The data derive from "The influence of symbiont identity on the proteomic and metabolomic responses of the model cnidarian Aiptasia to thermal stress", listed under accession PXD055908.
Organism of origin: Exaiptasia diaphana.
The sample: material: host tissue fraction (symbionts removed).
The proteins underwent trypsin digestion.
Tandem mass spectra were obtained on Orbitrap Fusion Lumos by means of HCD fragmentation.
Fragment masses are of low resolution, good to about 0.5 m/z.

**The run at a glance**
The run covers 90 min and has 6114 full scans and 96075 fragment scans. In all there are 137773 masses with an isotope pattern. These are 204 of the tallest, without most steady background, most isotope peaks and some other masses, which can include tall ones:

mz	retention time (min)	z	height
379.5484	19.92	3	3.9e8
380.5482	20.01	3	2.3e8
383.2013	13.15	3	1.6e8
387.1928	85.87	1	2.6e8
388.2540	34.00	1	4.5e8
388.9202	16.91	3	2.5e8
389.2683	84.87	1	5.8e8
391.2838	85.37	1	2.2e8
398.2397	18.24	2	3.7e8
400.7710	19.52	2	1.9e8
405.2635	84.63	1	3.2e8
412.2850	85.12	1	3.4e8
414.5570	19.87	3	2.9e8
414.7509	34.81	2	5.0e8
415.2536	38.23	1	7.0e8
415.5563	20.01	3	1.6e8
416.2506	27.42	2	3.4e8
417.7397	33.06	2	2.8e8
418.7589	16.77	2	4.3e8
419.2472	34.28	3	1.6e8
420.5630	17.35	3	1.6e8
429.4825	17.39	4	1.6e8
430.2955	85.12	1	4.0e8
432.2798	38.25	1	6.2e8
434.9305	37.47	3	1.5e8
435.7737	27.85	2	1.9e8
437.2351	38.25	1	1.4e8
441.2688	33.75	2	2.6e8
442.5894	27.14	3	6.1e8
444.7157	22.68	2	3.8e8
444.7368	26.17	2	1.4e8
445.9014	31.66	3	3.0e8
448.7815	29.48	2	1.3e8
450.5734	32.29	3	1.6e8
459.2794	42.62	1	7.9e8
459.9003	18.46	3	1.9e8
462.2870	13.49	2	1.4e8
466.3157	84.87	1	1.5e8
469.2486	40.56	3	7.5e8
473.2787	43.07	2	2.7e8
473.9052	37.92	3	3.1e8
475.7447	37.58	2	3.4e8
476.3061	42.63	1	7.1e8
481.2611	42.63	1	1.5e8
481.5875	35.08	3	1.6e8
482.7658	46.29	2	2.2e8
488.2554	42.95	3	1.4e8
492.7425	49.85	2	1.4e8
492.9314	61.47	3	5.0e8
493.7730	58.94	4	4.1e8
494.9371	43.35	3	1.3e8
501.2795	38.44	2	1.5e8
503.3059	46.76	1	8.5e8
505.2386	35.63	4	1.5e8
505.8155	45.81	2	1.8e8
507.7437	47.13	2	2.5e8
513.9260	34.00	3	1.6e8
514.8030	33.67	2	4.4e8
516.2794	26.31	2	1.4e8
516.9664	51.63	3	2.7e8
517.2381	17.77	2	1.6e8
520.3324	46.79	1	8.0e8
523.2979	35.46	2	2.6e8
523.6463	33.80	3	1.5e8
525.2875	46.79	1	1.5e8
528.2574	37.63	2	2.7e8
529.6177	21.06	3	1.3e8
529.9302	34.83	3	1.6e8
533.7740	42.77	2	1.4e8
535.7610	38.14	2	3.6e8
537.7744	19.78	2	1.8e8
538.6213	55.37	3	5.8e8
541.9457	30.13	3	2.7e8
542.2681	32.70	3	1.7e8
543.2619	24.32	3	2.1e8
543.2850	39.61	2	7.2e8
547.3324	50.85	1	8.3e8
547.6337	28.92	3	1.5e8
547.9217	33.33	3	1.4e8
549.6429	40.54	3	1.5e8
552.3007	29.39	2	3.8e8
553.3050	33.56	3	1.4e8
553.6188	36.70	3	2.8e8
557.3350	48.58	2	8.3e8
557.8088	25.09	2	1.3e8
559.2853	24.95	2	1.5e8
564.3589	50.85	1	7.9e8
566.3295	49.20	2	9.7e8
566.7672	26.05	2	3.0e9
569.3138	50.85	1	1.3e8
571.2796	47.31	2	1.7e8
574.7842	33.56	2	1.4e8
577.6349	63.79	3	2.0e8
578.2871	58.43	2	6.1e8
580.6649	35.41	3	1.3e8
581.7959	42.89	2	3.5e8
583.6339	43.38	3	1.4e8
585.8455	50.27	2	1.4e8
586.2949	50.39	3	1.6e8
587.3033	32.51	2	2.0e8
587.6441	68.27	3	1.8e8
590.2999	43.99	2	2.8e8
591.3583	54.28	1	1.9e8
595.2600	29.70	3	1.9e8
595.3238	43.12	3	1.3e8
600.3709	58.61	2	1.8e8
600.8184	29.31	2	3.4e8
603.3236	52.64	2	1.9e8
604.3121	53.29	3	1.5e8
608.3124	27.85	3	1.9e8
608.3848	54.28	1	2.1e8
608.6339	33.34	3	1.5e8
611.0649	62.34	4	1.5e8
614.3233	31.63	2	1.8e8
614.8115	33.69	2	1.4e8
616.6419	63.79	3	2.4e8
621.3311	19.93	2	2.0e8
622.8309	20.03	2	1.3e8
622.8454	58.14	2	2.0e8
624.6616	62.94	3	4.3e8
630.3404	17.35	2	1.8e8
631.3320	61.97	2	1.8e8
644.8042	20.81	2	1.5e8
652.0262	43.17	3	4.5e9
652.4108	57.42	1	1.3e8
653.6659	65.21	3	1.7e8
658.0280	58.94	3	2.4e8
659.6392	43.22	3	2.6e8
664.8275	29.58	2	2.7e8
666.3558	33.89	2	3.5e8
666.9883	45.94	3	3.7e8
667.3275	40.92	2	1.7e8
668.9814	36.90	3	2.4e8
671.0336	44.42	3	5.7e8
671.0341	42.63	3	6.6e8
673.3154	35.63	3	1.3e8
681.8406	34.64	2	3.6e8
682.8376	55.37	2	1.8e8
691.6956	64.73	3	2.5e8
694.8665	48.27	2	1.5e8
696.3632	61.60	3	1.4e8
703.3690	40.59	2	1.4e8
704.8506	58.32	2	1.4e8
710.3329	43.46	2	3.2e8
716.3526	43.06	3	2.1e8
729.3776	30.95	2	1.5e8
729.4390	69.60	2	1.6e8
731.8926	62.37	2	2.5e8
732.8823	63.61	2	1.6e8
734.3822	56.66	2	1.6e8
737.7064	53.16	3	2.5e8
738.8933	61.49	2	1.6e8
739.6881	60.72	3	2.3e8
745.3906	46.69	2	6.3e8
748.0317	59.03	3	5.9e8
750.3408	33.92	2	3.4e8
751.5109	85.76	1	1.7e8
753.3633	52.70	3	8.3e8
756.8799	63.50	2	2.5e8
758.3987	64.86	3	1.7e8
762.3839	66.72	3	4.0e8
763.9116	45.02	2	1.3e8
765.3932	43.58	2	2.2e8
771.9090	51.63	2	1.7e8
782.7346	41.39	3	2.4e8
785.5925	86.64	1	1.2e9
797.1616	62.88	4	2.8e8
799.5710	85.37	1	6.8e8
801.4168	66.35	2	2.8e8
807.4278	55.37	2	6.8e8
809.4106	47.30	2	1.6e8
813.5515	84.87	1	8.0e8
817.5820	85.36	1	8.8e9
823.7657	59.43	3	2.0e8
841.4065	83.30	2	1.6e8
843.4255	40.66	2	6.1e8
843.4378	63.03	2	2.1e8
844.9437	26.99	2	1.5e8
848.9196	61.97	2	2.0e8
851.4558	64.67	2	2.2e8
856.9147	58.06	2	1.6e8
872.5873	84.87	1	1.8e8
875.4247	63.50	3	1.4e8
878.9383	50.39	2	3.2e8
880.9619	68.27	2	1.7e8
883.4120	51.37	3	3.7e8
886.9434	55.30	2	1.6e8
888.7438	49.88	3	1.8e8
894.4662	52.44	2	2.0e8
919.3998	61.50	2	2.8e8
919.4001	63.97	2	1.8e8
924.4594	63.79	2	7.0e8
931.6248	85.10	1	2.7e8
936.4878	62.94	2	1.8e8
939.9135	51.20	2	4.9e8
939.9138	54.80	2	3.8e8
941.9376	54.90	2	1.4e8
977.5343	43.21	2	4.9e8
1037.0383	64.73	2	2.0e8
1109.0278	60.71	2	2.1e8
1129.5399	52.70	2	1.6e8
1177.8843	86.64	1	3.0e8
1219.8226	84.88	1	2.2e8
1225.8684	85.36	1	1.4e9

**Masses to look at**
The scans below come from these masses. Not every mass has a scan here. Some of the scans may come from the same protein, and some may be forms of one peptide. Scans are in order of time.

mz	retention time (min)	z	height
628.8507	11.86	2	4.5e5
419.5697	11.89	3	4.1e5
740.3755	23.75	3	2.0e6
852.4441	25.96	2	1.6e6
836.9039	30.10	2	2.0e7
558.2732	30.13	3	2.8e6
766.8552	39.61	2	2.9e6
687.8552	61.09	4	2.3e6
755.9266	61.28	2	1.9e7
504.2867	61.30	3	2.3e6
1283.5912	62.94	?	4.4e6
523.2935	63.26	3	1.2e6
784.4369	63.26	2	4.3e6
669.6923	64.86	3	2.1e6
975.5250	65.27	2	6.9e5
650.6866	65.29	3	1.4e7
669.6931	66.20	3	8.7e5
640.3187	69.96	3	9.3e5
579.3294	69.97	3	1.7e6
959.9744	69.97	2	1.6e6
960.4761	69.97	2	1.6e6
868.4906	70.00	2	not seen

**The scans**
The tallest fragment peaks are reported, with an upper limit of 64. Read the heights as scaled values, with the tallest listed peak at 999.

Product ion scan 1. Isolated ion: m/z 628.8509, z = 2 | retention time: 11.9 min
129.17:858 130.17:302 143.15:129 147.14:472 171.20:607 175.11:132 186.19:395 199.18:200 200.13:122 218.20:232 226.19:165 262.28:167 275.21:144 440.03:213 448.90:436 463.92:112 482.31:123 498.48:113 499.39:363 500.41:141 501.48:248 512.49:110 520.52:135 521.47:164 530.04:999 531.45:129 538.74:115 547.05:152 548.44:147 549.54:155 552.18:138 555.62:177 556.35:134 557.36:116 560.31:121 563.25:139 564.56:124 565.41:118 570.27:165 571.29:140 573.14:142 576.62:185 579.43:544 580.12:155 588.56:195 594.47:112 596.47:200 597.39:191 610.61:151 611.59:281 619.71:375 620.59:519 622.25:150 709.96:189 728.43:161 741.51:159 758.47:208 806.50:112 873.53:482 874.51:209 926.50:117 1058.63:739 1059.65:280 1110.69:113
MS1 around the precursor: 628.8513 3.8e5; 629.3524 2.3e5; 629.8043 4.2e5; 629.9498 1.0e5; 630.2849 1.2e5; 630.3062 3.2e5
Best match: VVGKDQGQNLAK, high, 99%
Matched peaks: {"147.14": "y1+", "218.20": "y2+", "758.47": "y7+", "873.53": "y8+", "501.48": "y9++", "1058.63": "y10+", "530.04": "y10++", "579.43": "y11++", "199.18": "b2+", "499.39": "b5+", "926.50": "b9+", "1110.69": "b11+", "129.17": "y1-H2O+", "556.35": "y5-NH3+", "482.31": "b5-NH3+", "171.20": "a2+", "619.71": "parent-H2O++", "500.41": "b5+ isotope", "874.51": "y8+ isotope", "1059.65": "y10+ isotope"}

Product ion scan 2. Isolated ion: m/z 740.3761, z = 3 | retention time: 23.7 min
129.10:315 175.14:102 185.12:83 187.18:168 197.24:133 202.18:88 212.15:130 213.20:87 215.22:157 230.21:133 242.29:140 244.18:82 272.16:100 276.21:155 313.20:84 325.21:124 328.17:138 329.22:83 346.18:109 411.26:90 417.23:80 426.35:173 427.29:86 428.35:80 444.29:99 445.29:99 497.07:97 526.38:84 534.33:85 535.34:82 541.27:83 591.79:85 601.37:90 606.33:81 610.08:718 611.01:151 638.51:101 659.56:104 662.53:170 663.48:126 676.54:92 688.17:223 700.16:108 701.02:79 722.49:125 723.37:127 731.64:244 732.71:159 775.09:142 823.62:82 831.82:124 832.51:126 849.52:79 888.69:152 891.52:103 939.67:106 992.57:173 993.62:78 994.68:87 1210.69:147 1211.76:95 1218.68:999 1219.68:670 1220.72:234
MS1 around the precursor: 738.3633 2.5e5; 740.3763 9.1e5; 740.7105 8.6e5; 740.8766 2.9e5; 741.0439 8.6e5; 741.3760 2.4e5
Best match: LTQTINSSGVPETTQKEETR, high, 99%
Matched peaks: {"175.14": "y1+", "276.21": "y2+", "534.33": "y4+", "662.53": "y5+", "891.52": "y7+", "992.57": "y8+", "497.07": "y8++", "1218.68": "y10+", "610.08": "y10++", "659.56": "y11++", "688.17": "y12++", "731.64": "y13++", "775.09": "y14++", "831.82": "y15++", "888.69": "y16++", "215.22": "b2+", "444.29": "b4+", "197.24": "b2-H2O+", "325.21": "b3-H2O+", "426.35": "b4-H2O+", "187.18": "a2+", "993.62": "y8+ isotope", "1219.68": "y10+ isotope"}

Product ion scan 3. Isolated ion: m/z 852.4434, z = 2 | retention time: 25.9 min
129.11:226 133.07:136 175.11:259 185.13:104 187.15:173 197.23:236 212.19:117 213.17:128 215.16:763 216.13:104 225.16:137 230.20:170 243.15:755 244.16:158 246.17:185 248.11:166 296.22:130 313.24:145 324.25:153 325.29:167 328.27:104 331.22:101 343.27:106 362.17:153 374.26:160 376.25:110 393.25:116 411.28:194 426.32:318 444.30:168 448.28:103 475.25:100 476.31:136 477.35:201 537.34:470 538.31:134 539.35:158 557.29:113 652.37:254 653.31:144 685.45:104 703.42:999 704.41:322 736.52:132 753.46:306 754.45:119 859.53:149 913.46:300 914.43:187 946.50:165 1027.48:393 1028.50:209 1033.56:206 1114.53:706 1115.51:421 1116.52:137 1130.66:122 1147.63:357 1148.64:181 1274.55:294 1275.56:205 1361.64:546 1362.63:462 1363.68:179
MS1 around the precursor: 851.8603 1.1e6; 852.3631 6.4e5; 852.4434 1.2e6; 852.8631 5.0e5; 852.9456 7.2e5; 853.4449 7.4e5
Compared with scan 2, this peptide measures about 515.23 Da lighter. Shared peaks include that scan's b2+ and b4+. Moved by the same mass: that scan's y7+ to 376.25 (y3+ here), y8+ to 477.35 (y4+ here), y10+ to 703.42 (y6+ here).
Best match: LTQTINSSGVPETTQK, high, 98%
Matched peaks: {"376.25": "y3+", "477.35": "y4+", "703.42": "y6+", "859.53": "y8+", "946.50": "y9+", "1033.56": "y10+", "1147.63": "y11+", "1361.64": "y13+", "215.16": "b2+", "343.27": "b3+", "444.30": "b4+", "557.29": "b5+", "129.11": "y1-H2O+", "685.45": "y6-H2O+", "197.23": "b2-H2O+", "325.29": "b3-H2O+", "426.32": "b4-H2O+", "539.35": "b5-H2O+", "187.15": "a2+", "704.41": "y6+ isotope", "1148.64": "y11+ isotope", "1362.63": "y13+ isotope"}

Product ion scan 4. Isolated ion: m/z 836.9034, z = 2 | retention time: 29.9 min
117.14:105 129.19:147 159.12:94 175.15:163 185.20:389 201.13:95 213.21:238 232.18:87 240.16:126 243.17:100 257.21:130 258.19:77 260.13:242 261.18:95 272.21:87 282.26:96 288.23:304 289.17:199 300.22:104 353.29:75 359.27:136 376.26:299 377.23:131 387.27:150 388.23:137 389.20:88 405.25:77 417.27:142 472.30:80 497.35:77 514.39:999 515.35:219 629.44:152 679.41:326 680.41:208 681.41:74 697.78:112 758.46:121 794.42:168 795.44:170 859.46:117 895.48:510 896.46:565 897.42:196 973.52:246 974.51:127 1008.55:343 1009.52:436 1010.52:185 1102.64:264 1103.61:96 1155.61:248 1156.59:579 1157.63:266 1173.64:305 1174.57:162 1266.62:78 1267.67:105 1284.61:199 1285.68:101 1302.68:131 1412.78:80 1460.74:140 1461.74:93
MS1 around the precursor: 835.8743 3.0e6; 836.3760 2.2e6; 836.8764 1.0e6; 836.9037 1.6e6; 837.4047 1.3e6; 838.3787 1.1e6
Best match: IVSAEAENTEDPELR, high, 99%
Matched peaks: {"175.15": "y1+", "288.23": "y2+", "417.27": "y3+", "514.39": "y4+", "629.44": "y5+", "758.46": "y6+", "859.46": "y7+", "973.52": "y8+", "1102.64": "y9+", "1173.64": "y10+", "1302.68": "y11+", "1460.74": "y13+", "213.21": "b2+", "300.22": "b3+", "497.35": "y4-NH3+", "1155.61": "y10-H2O+", "1156.59": "y10-NH3+", "1284.61": "y11-H2O+", "282.26": "b3-H2O+", "353.29": "b4-H2O+", "185.20": "a2+", "272.21": "a3+", "472.30": "a5+", "515.35": "y4+ isotope", "974.51": "y8+ isotope", "1103.61": "y9+ isotope", "1157.63": "y10-NH3+ isotope", "1174.57": "y10+ isotope", "1285.68": "y11-H2O+ isotope", "1461.74": "y13+ isotope"}

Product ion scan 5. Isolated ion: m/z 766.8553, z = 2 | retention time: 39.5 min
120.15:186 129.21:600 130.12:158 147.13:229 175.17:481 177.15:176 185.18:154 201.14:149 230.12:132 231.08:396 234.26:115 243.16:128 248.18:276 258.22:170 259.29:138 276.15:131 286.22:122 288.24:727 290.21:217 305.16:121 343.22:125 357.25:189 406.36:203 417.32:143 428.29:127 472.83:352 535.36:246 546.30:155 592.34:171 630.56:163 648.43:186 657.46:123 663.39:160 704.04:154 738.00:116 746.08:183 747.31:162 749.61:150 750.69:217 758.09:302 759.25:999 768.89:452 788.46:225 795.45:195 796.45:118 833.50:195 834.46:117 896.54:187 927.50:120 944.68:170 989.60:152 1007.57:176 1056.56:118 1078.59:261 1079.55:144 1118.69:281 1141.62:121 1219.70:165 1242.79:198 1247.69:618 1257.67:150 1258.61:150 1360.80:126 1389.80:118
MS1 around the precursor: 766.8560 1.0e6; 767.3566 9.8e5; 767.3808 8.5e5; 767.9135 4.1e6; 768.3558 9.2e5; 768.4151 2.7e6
Best match: QFSNC[+57.0215]TFLETSAK, high, 99%
Matched peaks: {"147.13": "y1+", "305.16": "y3+", "406.36": "y4+", "535.36": "y5+", "648.43": "y6+", "795.45": "y7+", "896.54": "y8+", "1056.56": "y9+", "1257.67": "y11+", "276.15": "b2+", "129.21": "y1-H2O+", "201.14": "y2-NH3+", "288.24": "y3-NH3+", "258.22": "b2-H2O+", "248.18": "a2+", "758.09": "parent-H2O++", "120.15": "imm(F)", "796.45": "y7+ isotope"}

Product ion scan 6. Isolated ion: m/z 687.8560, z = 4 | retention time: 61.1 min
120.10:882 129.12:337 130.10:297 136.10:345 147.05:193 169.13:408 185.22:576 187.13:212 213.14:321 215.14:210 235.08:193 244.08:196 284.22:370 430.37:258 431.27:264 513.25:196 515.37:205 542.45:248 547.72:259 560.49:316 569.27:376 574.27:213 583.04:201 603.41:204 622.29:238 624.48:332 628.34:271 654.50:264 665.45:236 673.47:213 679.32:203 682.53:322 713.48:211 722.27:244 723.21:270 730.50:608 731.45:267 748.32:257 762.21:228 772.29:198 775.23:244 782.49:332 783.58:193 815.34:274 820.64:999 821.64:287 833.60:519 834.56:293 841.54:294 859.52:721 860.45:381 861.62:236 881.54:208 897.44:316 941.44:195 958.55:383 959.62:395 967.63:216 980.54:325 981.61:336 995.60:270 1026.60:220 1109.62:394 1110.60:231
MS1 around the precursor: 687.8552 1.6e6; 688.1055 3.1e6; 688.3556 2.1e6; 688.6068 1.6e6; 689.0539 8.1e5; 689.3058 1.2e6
Best match: LVDPHVTAFEPVSNGNLVEGLEFHK, high, 99%
Matched peaks: {"147.05": "y1+", "284.22": "y2+", "431.27": "y3+", "560.49": "y4+", "673.47": "y5+", "730.50": "y6+", "859.52": "y7+", "430.37": "y7++", "958.55": "y8+", "679.32": "y12++", "722.27": "y13++", "772.29": "y14++", "820.64": "y15++", "213.14": "b2+", "833.60": "b8+", "980.54": "b9+", "1109.62": "b10+", "782.49": "b15++", "129.12": "y1-H2O+", "841.54": "y7-H2O+", "185.22": "a2+", "713.48": "y13-H2O++ or y6-NH3+", "120.10": "imm(F)", "731.45": "y6+ isotope", "834.56": "b8+ isotope", "860.45": "y7+ isotope", "1110.60": "b10+ isotope"}

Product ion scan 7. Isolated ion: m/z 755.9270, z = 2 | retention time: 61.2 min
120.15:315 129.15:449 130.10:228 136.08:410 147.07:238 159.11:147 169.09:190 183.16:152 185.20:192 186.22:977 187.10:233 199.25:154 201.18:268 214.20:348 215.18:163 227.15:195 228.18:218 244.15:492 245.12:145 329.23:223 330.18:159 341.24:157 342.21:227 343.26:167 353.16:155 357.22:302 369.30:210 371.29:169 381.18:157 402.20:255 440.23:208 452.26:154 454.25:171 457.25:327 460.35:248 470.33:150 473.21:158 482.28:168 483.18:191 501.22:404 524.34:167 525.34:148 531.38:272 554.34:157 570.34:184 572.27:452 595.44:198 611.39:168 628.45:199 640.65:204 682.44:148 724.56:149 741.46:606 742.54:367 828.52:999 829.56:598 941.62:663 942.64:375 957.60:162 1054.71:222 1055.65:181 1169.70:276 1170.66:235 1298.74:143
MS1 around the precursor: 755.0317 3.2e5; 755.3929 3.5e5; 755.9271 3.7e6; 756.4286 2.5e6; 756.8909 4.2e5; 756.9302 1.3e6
Best match: NVQDLISPLAIEAK, high, 99%
Matched peaks: {"147.07": "y1+", "460.35": "y4+", "531.38": "y5+", "741.46": "y7+", "371.29": "y7++", "828.52": "y8+", "941.62": "y9+", "1054.71": "y10+", "1169.70": "y11+", "214.20": "b2+", "342.21": "b3+", "457.25": "b4+", "570.34": "b5+", "129.15": "y1-H2O+", "201.18": "y2-NH3+", "329.23": "y3-H2O+", "440.23": "b4-NH3+", "186.22": "a2+", "742.54": "y7+ isotope", "829.56": "y8+ isotope", "942.64": "y9+ isotope", "1055.65": "y10+ isotope", "1170.66": "y11+ isotope"}

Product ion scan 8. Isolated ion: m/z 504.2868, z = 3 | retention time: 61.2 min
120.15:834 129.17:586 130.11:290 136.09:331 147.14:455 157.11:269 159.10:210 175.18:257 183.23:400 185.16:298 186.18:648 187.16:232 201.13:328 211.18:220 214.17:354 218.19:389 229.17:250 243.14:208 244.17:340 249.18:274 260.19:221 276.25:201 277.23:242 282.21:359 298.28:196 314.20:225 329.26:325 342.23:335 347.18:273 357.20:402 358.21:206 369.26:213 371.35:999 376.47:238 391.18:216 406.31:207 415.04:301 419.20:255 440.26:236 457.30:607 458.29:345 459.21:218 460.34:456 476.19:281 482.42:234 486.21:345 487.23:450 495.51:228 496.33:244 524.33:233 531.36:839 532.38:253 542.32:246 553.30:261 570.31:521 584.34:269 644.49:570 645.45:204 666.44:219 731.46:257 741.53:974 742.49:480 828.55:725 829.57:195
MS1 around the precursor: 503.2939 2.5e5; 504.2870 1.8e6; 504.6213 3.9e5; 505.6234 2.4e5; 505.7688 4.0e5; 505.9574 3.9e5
Same neutral mass as scan 7, in a different charge state and at about the same time. The peaks in common include that scan's b4+, b5+, y1+, y4+, y5+, y7+, y7++ and y8+.
Best match: NVQDLISPLAIEAK, high, 99%
Matched peaks: {"147.14": "y1+", "218.19": "y2+", "347.18": "y3+", "460.34": "y4+", "531.36": "y5+", "644.49": "y6+", "741.53": "y7+", "371.35": "y7++", "828.55": "y8+", "415.04": "y8++", "214.17": "b2+", "342.23": "b3+", "457.30": "b4+", "570.31": "b5+", "129.17": "y1-H2O+", "440.26": "b4-NH3+", "553.30": "b5-NH3+", "666.44": "b6-NH3+", "186.18": "a2+", "314.20": "a3+", "542.32": "a5+", "532.38": "y5+ isotope", "645.45": "y6+ isotope", "742.49": "y7+ isotope", "829.57": "y8+ isotope"}

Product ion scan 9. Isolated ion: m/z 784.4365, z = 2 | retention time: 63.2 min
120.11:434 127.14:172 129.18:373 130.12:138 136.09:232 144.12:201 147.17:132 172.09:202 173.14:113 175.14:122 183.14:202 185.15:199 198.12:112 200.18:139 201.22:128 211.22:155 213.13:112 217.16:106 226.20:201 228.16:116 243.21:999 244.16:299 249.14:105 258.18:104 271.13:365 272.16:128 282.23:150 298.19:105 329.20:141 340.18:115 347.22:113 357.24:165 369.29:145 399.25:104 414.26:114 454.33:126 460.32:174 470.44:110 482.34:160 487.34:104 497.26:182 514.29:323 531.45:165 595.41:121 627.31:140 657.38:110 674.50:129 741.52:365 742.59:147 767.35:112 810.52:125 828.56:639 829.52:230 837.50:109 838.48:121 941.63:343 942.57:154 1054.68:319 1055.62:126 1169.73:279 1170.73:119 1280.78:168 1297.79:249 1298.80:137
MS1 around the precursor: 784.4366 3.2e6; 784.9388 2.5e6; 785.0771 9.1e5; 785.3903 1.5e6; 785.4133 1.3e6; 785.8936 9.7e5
Compared with scan 7, this peptide measures about 57.02 Da heavier. Recurring here: scan 7's y1+, y4+, y5+, y7+, y8+, y9+, y10+ and y11+. Shifted by that mass: scan 7's b2+ to 271.13, b3+ to 399.25, b4+ to 514.29, b5+ to 627.31.
Best match: [+57.0215]-NVQDLISPLAIEAK, fairly high, 85%
Matched peaks: {"147.17": "y1+", "347.22": "y3+", "460.32": "y4+", "531.45": "y5+", "741.52": "y7+", "828.56": "y8+", "941.63": "y9+", "1054.68": "y10+", "1169.73": "y11+", "1297.79": "y12+", "172.09": "b1+", "271.13": "b2+", "399.25": "b3+", "514.29": "b4+", "627.31": "b5+", "129.18": "y1-H2O+", "200.18": "y2-H2O+", "329.20": "y3-H2O+", "1280.78": "y12-NH3+", "497.26": "b4-NH3+", "144.12": "a1+", "243.21": "a2+", "810.52": "y8-H2O+ or b7-NH3+", "742.59": "y7+ isotope", "829.52": "y8+ isotope", "942.57": "y9+ isotope", "1055.62": "y10+ isotope", "1170.73": "y11+ isotope", "1298.80": "y12+ isotope"}

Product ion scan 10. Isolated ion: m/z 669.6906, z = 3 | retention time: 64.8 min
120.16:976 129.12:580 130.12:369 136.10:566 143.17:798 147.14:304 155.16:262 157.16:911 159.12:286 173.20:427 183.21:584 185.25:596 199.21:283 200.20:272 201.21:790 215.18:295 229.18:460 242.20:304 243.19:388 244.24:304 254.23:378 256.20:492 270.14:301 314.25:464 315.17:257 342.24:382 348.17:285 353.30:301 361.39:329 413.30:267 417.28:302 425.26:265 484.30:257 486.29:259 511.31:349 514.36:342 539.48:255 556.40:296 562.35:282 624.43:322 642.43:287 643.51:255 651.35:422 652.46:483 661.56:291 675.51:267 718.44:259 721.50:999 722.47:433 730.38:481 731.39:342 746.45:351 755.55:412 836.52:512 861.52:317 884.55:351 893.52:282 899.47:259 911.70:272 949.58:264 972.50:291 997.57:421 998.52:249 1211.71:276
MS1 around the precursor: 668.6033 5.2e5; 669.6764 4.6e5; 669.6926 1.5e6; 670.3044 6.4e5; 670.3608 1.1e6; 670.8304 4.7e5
Best match: AIANQVAQDFLDPLGH[+57.0215]LK, medium, 70%
Matched peaks: {"147.14": "y1+", "511.31": "y4+", "624.43": "y5+", "721.50": "y6+", "361.39": "y6++", "836.52": "y7+", "949.58": "y8+", "1211.71": "y10+", "755.55": "y13++", "185.25": "b2+", "256.20": "b3+", "911.70": "b9+", "129.12": "y1-H2O+", "242.20": "y2-H2O+", "661.56": "y11-H2O++", "893.52": "b9-H2O+", "157.16": "a2+", "120.16": "imm(F)", "722.47": "y6+ isotope"}

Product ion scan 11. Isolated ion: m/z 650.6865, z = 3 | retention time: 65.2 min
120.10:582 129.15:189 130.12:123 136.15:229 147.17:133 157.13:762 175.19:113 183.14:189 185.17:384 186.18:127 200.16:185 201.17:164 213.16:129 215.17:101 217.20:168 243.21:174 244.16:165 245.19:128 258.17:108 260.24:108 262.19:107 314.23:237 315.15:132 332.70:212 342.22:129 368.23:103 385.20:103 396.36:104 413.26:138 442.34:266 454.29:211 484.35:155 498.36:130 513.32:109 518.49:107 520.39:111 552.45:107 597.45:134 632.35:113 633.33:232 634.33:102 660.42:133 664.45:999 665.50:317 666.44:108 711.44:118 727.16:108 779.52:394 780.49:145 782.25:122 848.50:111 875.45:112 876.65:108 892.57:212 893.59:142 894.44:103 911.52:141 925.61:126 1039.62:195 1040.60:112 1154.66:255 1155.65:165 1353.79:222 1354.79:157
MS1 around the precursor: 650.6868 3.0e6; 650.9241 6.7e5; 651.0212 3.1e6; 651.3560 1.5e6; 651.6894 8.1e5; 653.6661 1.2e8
Best match: AIANQVAQDFLDPLGHLK, high, 99%
Matched peaks: {"147.17": "y1+", "260.24": "y2+", "454.29": "y4+", "664.45": "y6+", "779.52": "y7+", "892.57": "y8+", "1039.62": "y9+", "520.39": "y9++", "1154.66": "y10+", "1353.79": "y12+", "727.16": "y13++", "185.17": "b2+", "498.36": "b5+", "597.45": "b6+", "911.52": "b9+", "129.15": "y1-H2O+", "243.21": "y2-NH3+", "157.13": "a2+", "342.22": "a4+", "120.10": "imm(F)", "665.50": "y6+ isotope", "780.49": "y7+ isotope", "893.59": "y8+ isotope", "1155.65": "y10+ isotope", "1354.79": "y12+ isotope"}

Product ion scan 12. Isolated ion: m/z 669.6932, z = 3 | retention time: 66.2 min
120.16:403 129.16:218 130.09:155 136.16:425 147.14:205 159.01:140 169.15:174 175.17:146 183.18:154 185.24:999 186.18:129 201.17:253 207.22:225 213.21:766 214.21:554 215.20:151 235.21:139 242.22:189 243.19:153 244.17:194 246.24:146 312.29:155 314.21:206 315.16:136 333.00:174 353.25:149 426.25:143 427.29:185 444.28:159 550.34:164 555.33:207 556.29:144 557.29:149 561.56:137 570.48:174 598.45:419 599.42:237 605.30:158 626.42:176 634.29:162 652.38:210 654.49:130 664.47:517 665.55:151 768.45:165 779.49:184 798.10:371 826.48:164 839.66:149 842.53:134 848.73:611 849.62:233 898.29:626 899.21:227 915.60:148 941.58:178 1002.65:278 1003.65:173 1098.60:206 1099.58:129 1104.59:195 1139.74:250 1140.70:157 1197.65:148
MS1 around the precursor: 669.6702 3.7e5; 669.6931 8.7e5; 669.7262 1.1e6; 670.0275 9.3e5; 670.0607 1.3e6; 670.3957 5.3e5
Best match: [+57.0215]-AIANQVAQDFLDPLGHLK, very low, 25%
Matched peaks: {"147.14": "y1+", "664.47": "y6+", "333.00": "y6++", "779.49": "y7+", "242.22": "b2+", "427.29": "b4+", "555.33": "b5+", "654.49": "b6+", "550.34": "y5-NH3+", "768.45": "b14-H2O++", "626.42": "a6+", "129.16": "b1+ or y1-H2O+", "120.16": "imm(F)", "665.55": "y6+ isotope"}

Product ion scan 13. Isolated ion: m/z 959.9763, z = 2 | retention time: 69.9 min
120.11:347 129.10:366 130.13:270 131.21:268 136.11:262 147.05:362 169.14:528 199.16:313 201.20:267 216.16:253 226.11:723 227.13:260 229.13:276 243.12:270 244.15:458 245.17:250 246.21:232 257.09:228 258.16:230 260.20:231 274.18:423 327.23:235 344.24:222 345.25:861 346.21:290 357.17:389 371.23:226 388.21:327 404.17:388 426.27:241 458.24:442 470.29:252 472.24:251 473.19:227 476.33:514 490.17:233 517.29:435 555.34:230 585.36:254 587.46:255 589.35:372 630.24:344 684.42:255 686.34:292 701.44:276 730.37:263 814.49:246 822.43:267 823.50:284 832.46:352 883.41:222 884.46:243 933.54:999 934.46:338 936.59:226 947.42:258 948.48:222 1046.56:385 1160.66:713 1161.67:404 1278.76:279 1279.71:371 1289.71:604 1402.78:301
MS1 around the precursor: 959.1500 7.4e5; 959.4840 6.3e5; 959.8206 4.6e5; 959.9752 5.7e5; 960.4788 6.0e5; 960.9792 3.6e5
Best match: LC[+57.0215]NELENLTNELSELK, high, 99%
Matched peaks: {"147.05": "y1+", "260.20": "y2+", "476.33": "y4+", "589.35": "y5+", "832.46": "y7+", "933.54": "y8+", "1046.56": "y9+", "1160.66": "y10+", "1289.71": "y11+", "1402.78": "y12+", "823.50": "y14++", "274.18": "b2+", "388.21": "b3+", "517.29": "b4+", "630.24": "b5+", "129.10": "y1-H2O+", "243.12": "y2-NH3+", "701.44": "y6-NH3+", "371.23": "b3-NH3+ or y3-H2O+", "814.49": "y7-H2O+ or y14-H2O++", "934.46": "y8+ isotope", "1161.67": "y10+ isotope"}

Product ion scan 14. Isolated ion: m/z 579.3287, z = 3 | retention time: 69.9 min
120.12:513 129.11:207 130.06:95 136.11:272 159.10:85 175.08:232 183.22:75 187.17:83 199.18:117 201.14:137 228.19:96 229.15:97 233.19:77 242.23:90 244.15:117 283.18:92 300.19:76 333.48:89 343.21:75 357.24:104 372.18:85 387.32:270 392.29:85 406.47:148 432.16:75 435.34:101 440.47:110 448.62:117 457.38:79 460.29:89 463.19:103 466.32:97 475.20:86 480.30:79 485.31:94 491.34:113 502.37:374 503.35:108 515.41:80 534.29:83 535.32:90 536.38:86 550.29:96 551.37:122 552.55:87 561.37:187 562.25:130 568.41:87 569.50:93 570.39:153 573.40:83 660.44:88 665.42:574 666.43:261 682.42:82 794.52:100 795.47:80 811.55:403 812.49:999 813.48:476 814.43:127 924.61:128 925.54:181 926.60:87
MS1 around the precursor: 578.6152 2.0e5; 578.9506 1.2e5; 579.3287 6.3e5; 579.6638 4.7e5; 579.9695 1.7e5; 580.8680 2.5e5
Best match: LKINVNEIFYDLVR, high, 99%
Matched peaks: {"175.08": "y1+", "387.32": "y3+", "502.37": "y4+", "665.42": "y5+", "812.49": "y6+", "925.54": "y7+", "242.23": "b2+", "568.41": "b5+", "811.55": "b7+", "406.47": "b7++", "924.61": "b8+", "485.31": "y4-NH3+", "551.37": "b5-NH3+", "463.19": "y7++ or b8++", "682.42": "b6+ or y11-H2O++", "794.52": "b7-NH3+ or y6-H2O+", "573.40": "parent-H2O+++", "120.12": "imm(F)", "136.11": "imm(Y)", "503.35": "y4+ isotope", "666.43": "y5+ isotope", "813.48": "y6+ isotope", "926.60": "y7+ isotope"}

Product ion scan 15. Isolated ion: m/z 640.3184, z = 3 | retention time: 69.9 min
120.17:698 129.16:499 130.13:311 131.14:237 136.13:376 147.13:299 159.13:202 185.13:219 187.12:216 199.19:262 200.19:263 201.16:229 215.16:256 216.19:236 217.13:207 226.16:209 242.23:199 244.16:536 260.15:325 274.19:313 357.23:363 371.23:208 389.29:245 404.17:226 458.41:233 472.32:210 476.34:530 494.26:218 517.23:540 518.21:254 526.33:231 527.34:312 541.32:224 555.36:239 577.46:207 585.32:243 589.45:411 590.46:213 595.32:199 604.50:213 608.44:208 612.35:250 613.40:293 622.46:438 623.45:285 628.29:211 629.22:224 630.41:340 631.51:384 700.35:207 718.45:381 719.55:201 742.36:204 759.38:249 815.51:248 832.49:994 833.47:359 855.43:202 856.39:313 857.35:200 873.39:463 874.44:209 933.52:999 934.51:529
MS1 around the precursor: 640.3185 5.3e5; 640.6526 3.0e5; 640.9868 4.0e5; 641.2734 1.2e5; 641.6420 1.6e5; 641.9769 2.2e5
Same neutral mass as scan 13, at another charge and at about the same time. Shared peaks include scan 13's b4+, b5+, y1+, y2+, y4+, y5+, y7+ and y8+.
Best match: LC[+57.0215]NELENLTNELSELK, high, 99%
Matched peaks: {"147.13": "y1+", "260.15": "y2+", "389.29": "y3+", "476.34": "y4+", "589.45": "y5+", "718.45": "y6+", "832.49": "y7+", "933.52": "y8+", "274.19": "b2+", "517.23": "b4+", "630.41": "b5+", "759.38": "b6+", "873.39": "b7+", "129.16": "y1-H2O+", "242.23": "y2-H2O+", "815.51": "y7-NH3+", "612.35": "b5-H2O+", "742.36": "b6-NH3+", "855.43": "b7-H2O+", "856.39": "b7-NH3+", "371.23": "b3-NH3+ or y3-H2O+", "590.46": "y5+ isotope", "719.55": "y6+ isotope", "833.47": "y7+ isotope", "857.35": "b7-NH3+ isotope", "874.44": "b7+ isotope", "934.51": "y8+ isotope"}

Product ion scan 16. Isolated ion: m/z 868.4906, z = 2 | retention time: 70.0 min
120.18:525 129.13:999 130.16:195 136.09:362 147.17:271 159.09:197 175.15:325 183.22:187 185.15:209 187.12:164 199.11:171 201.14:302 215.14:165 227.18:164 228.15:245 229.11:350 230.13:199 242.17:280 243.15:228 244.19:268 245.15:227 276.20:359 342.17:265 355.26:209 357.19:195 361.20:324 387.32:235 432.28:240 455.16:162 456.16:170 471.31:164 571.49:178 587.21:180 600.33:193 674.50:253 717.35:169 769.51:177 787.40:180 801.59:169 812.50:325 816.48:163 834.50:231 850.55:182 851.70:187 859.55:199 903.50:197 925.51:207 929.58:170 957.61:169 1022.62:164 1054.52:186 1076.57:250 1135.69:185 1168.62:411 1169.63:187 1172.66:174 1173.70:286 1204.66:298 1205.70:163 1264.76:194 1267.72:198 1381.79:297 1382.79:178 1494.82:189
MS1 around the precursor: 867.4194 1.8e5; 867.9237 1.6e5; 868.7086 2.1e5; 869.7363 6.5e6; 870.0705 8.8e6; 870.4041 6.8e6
The same neutral mass as scan 14, in a different charge state and at about the same time. The peaks in common include that scan's b2+, y1+, y3+, y6+ and y7+.
Best match: LKINVNEIFYDLVR, high, 99%
Matched peaks: {"175.15": "y1+", "387.32": "y3+", "812.50": "y6+", "925.51": "y7+", "1054.52": "y8+", "1168.62": "y9+", "1267.72": "y10+", "1381.79": "y11+", "1494.82": "y12+", "242.17": "b2+", "355.26": "b3+", "859.55": "parent-H2O++", "120.18": "imm(F)", "136.09": "imm(Y)", "1169.63": "y9+ isotope", "1382.79": "y11+ isotope"}

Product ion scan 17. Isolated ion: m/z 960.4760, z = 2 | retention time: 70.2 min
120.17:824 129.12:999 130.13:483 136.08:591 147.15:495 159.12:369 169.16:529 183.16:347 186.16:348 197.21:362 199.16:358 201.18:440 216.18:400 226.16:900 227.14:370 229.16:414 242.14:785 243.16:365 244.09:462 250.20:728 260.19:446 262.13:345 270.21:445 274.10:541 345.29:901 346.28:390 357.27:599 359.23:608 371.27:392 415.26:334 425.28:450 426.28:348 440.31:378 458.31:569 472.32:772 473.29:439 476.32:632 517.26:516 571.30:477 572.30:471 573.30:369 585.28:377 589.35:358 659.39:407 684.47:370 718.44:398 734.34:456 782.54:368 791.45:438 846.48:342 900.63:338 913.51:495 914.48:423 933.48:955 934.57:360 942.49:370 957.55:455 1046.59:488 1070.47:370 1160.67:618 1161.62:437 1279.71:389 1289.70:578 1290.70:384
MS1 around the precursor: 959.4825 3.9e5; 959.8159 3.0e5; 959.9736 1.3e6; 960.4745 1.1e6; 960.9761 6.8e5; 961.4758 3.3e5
Best match: LC[+57.0215]NELENLTNELSELK as its M+1 isotope, high, 99%
Matched peaks: {"147.15": "y1+", "260.19": "y2+", "476.32": "y4+", "589.35": "y5+", "718.44": "y6+", "933.48": "y8+", "1046.59": "y9+", "1160.67": "y10+", "1289.70": "y11+", "274.10": "b2+", "517.26": "b4+", "129.12": "y1-H2O+", "934.57": "y8+ isotope", "1161.62": "y10+ isotope", "1290.70": "y11+ isotope"}

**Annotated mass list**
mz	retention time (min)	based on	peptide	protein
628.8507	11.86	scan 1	VVGKDQGQNLAK	small monomeric GTPase (A0A913X2Q2)
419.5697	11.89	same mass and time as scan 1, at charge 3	VVGKDQGQNLAK	small monomeric GTPase (A0A913X2Q2)
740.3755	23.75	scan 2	LTQTINSSGVPETTQKEETR	calcium/calmodulin-dependent protein kinase (A0A913XDD2)
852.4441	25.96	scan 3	LTQTINSSGVPETTQK	calcium/calmodulin-dependent protein kinase (A0A913XDD2)
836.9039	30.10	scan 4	IVSAEAENTEDPELR	Vinculin (A0A913WQC0)
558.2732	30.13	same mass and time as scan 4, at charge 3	IVSAEAENTEDPELR	Vinculin (A0A913WQC0)
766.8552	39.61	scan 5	QFSNC[+57.0215]TFLETSAK	small monomeric GTPase (A0A913X2Q2)
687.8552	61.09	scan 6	LVDPHVTAFEPVSNGNLVEGLEFHK	calcium/calmodulin-dependent protein kinase (A0A913XDD2)
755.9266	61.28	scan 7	NVQDLISPLAIEAK	Vinculin (A0A913WQC0)
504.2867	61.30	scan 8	NVQDLISPLAIEAK	Vinculin (A0A913WQC0)
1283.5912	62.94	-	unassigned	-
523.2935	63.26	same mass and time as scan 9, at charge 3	[+57.0215]-NVQDLISPLAIEAK	Vinculin (A0A913WQC0)
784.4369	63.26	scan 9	[+57.0215]-NVQDLISPLAIEAK	Vinculin (A0A913WQC0)
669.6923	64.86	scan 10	AIANQVAQDFLDPLGH[+57.0215]LK (uncertain)	Vinculin (A0A913WQC0), if the peptide is right
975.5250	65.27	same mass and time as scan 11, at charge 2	AIANQVAQDFLDPLGHLK	Vinculin (A0A913WQC0)
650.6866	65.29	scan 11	AIANQVAQDFLDPLGHLK	Vinculin (A0A913WQC0)
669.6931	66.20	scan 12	[+57.0215]-AIANQVAQDFLDPLGHLK (only a guess)	Vinculin (A0A913WQC0), if the peptide is right
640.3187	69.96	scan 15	LC[+57.0215]NELENLTNELSELK	Vinculin (A0A913WQC0)
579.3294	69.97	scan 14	LKINVNEIFYDLVR	small monomeric GTPase (A0A913X2Q2)
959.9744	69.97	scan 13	LC[+57.0215]NELENLTNELSELK	Vinculin (A0A913WQC0)
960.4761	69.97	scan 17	LC[+57.0215]NELENLTNELSELK as its M+1 isotope	Vinculin (A0A913WQC0)
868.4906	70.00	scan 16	LKINVNEIFYDLVR	small monomeric GTPase (A0A913X2Q2)

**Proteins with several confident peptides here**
- Scans 1, 5, 14 and 16: 3 peptides of small monomeric GTPase (A0A913X2Q2). These scans cover residues 125-163 of its 184 residues.
- Scans 2, 3 and 6: 3 peptides of calcium/calmodulin-dependent protein kinase (A0A913XDD2). These scans cover residues 398-422 and 460-479 of its 504 residues.
- Scans 4, 7, 8, 9, 11, 13, 15 and 17: 4 peptides of Vinculin (A0A913WQC0). These scans cover residues 433-448, 479-496, 557-571 and 580-593 of its 868 residues. Scans 10 and 12 may belong here too.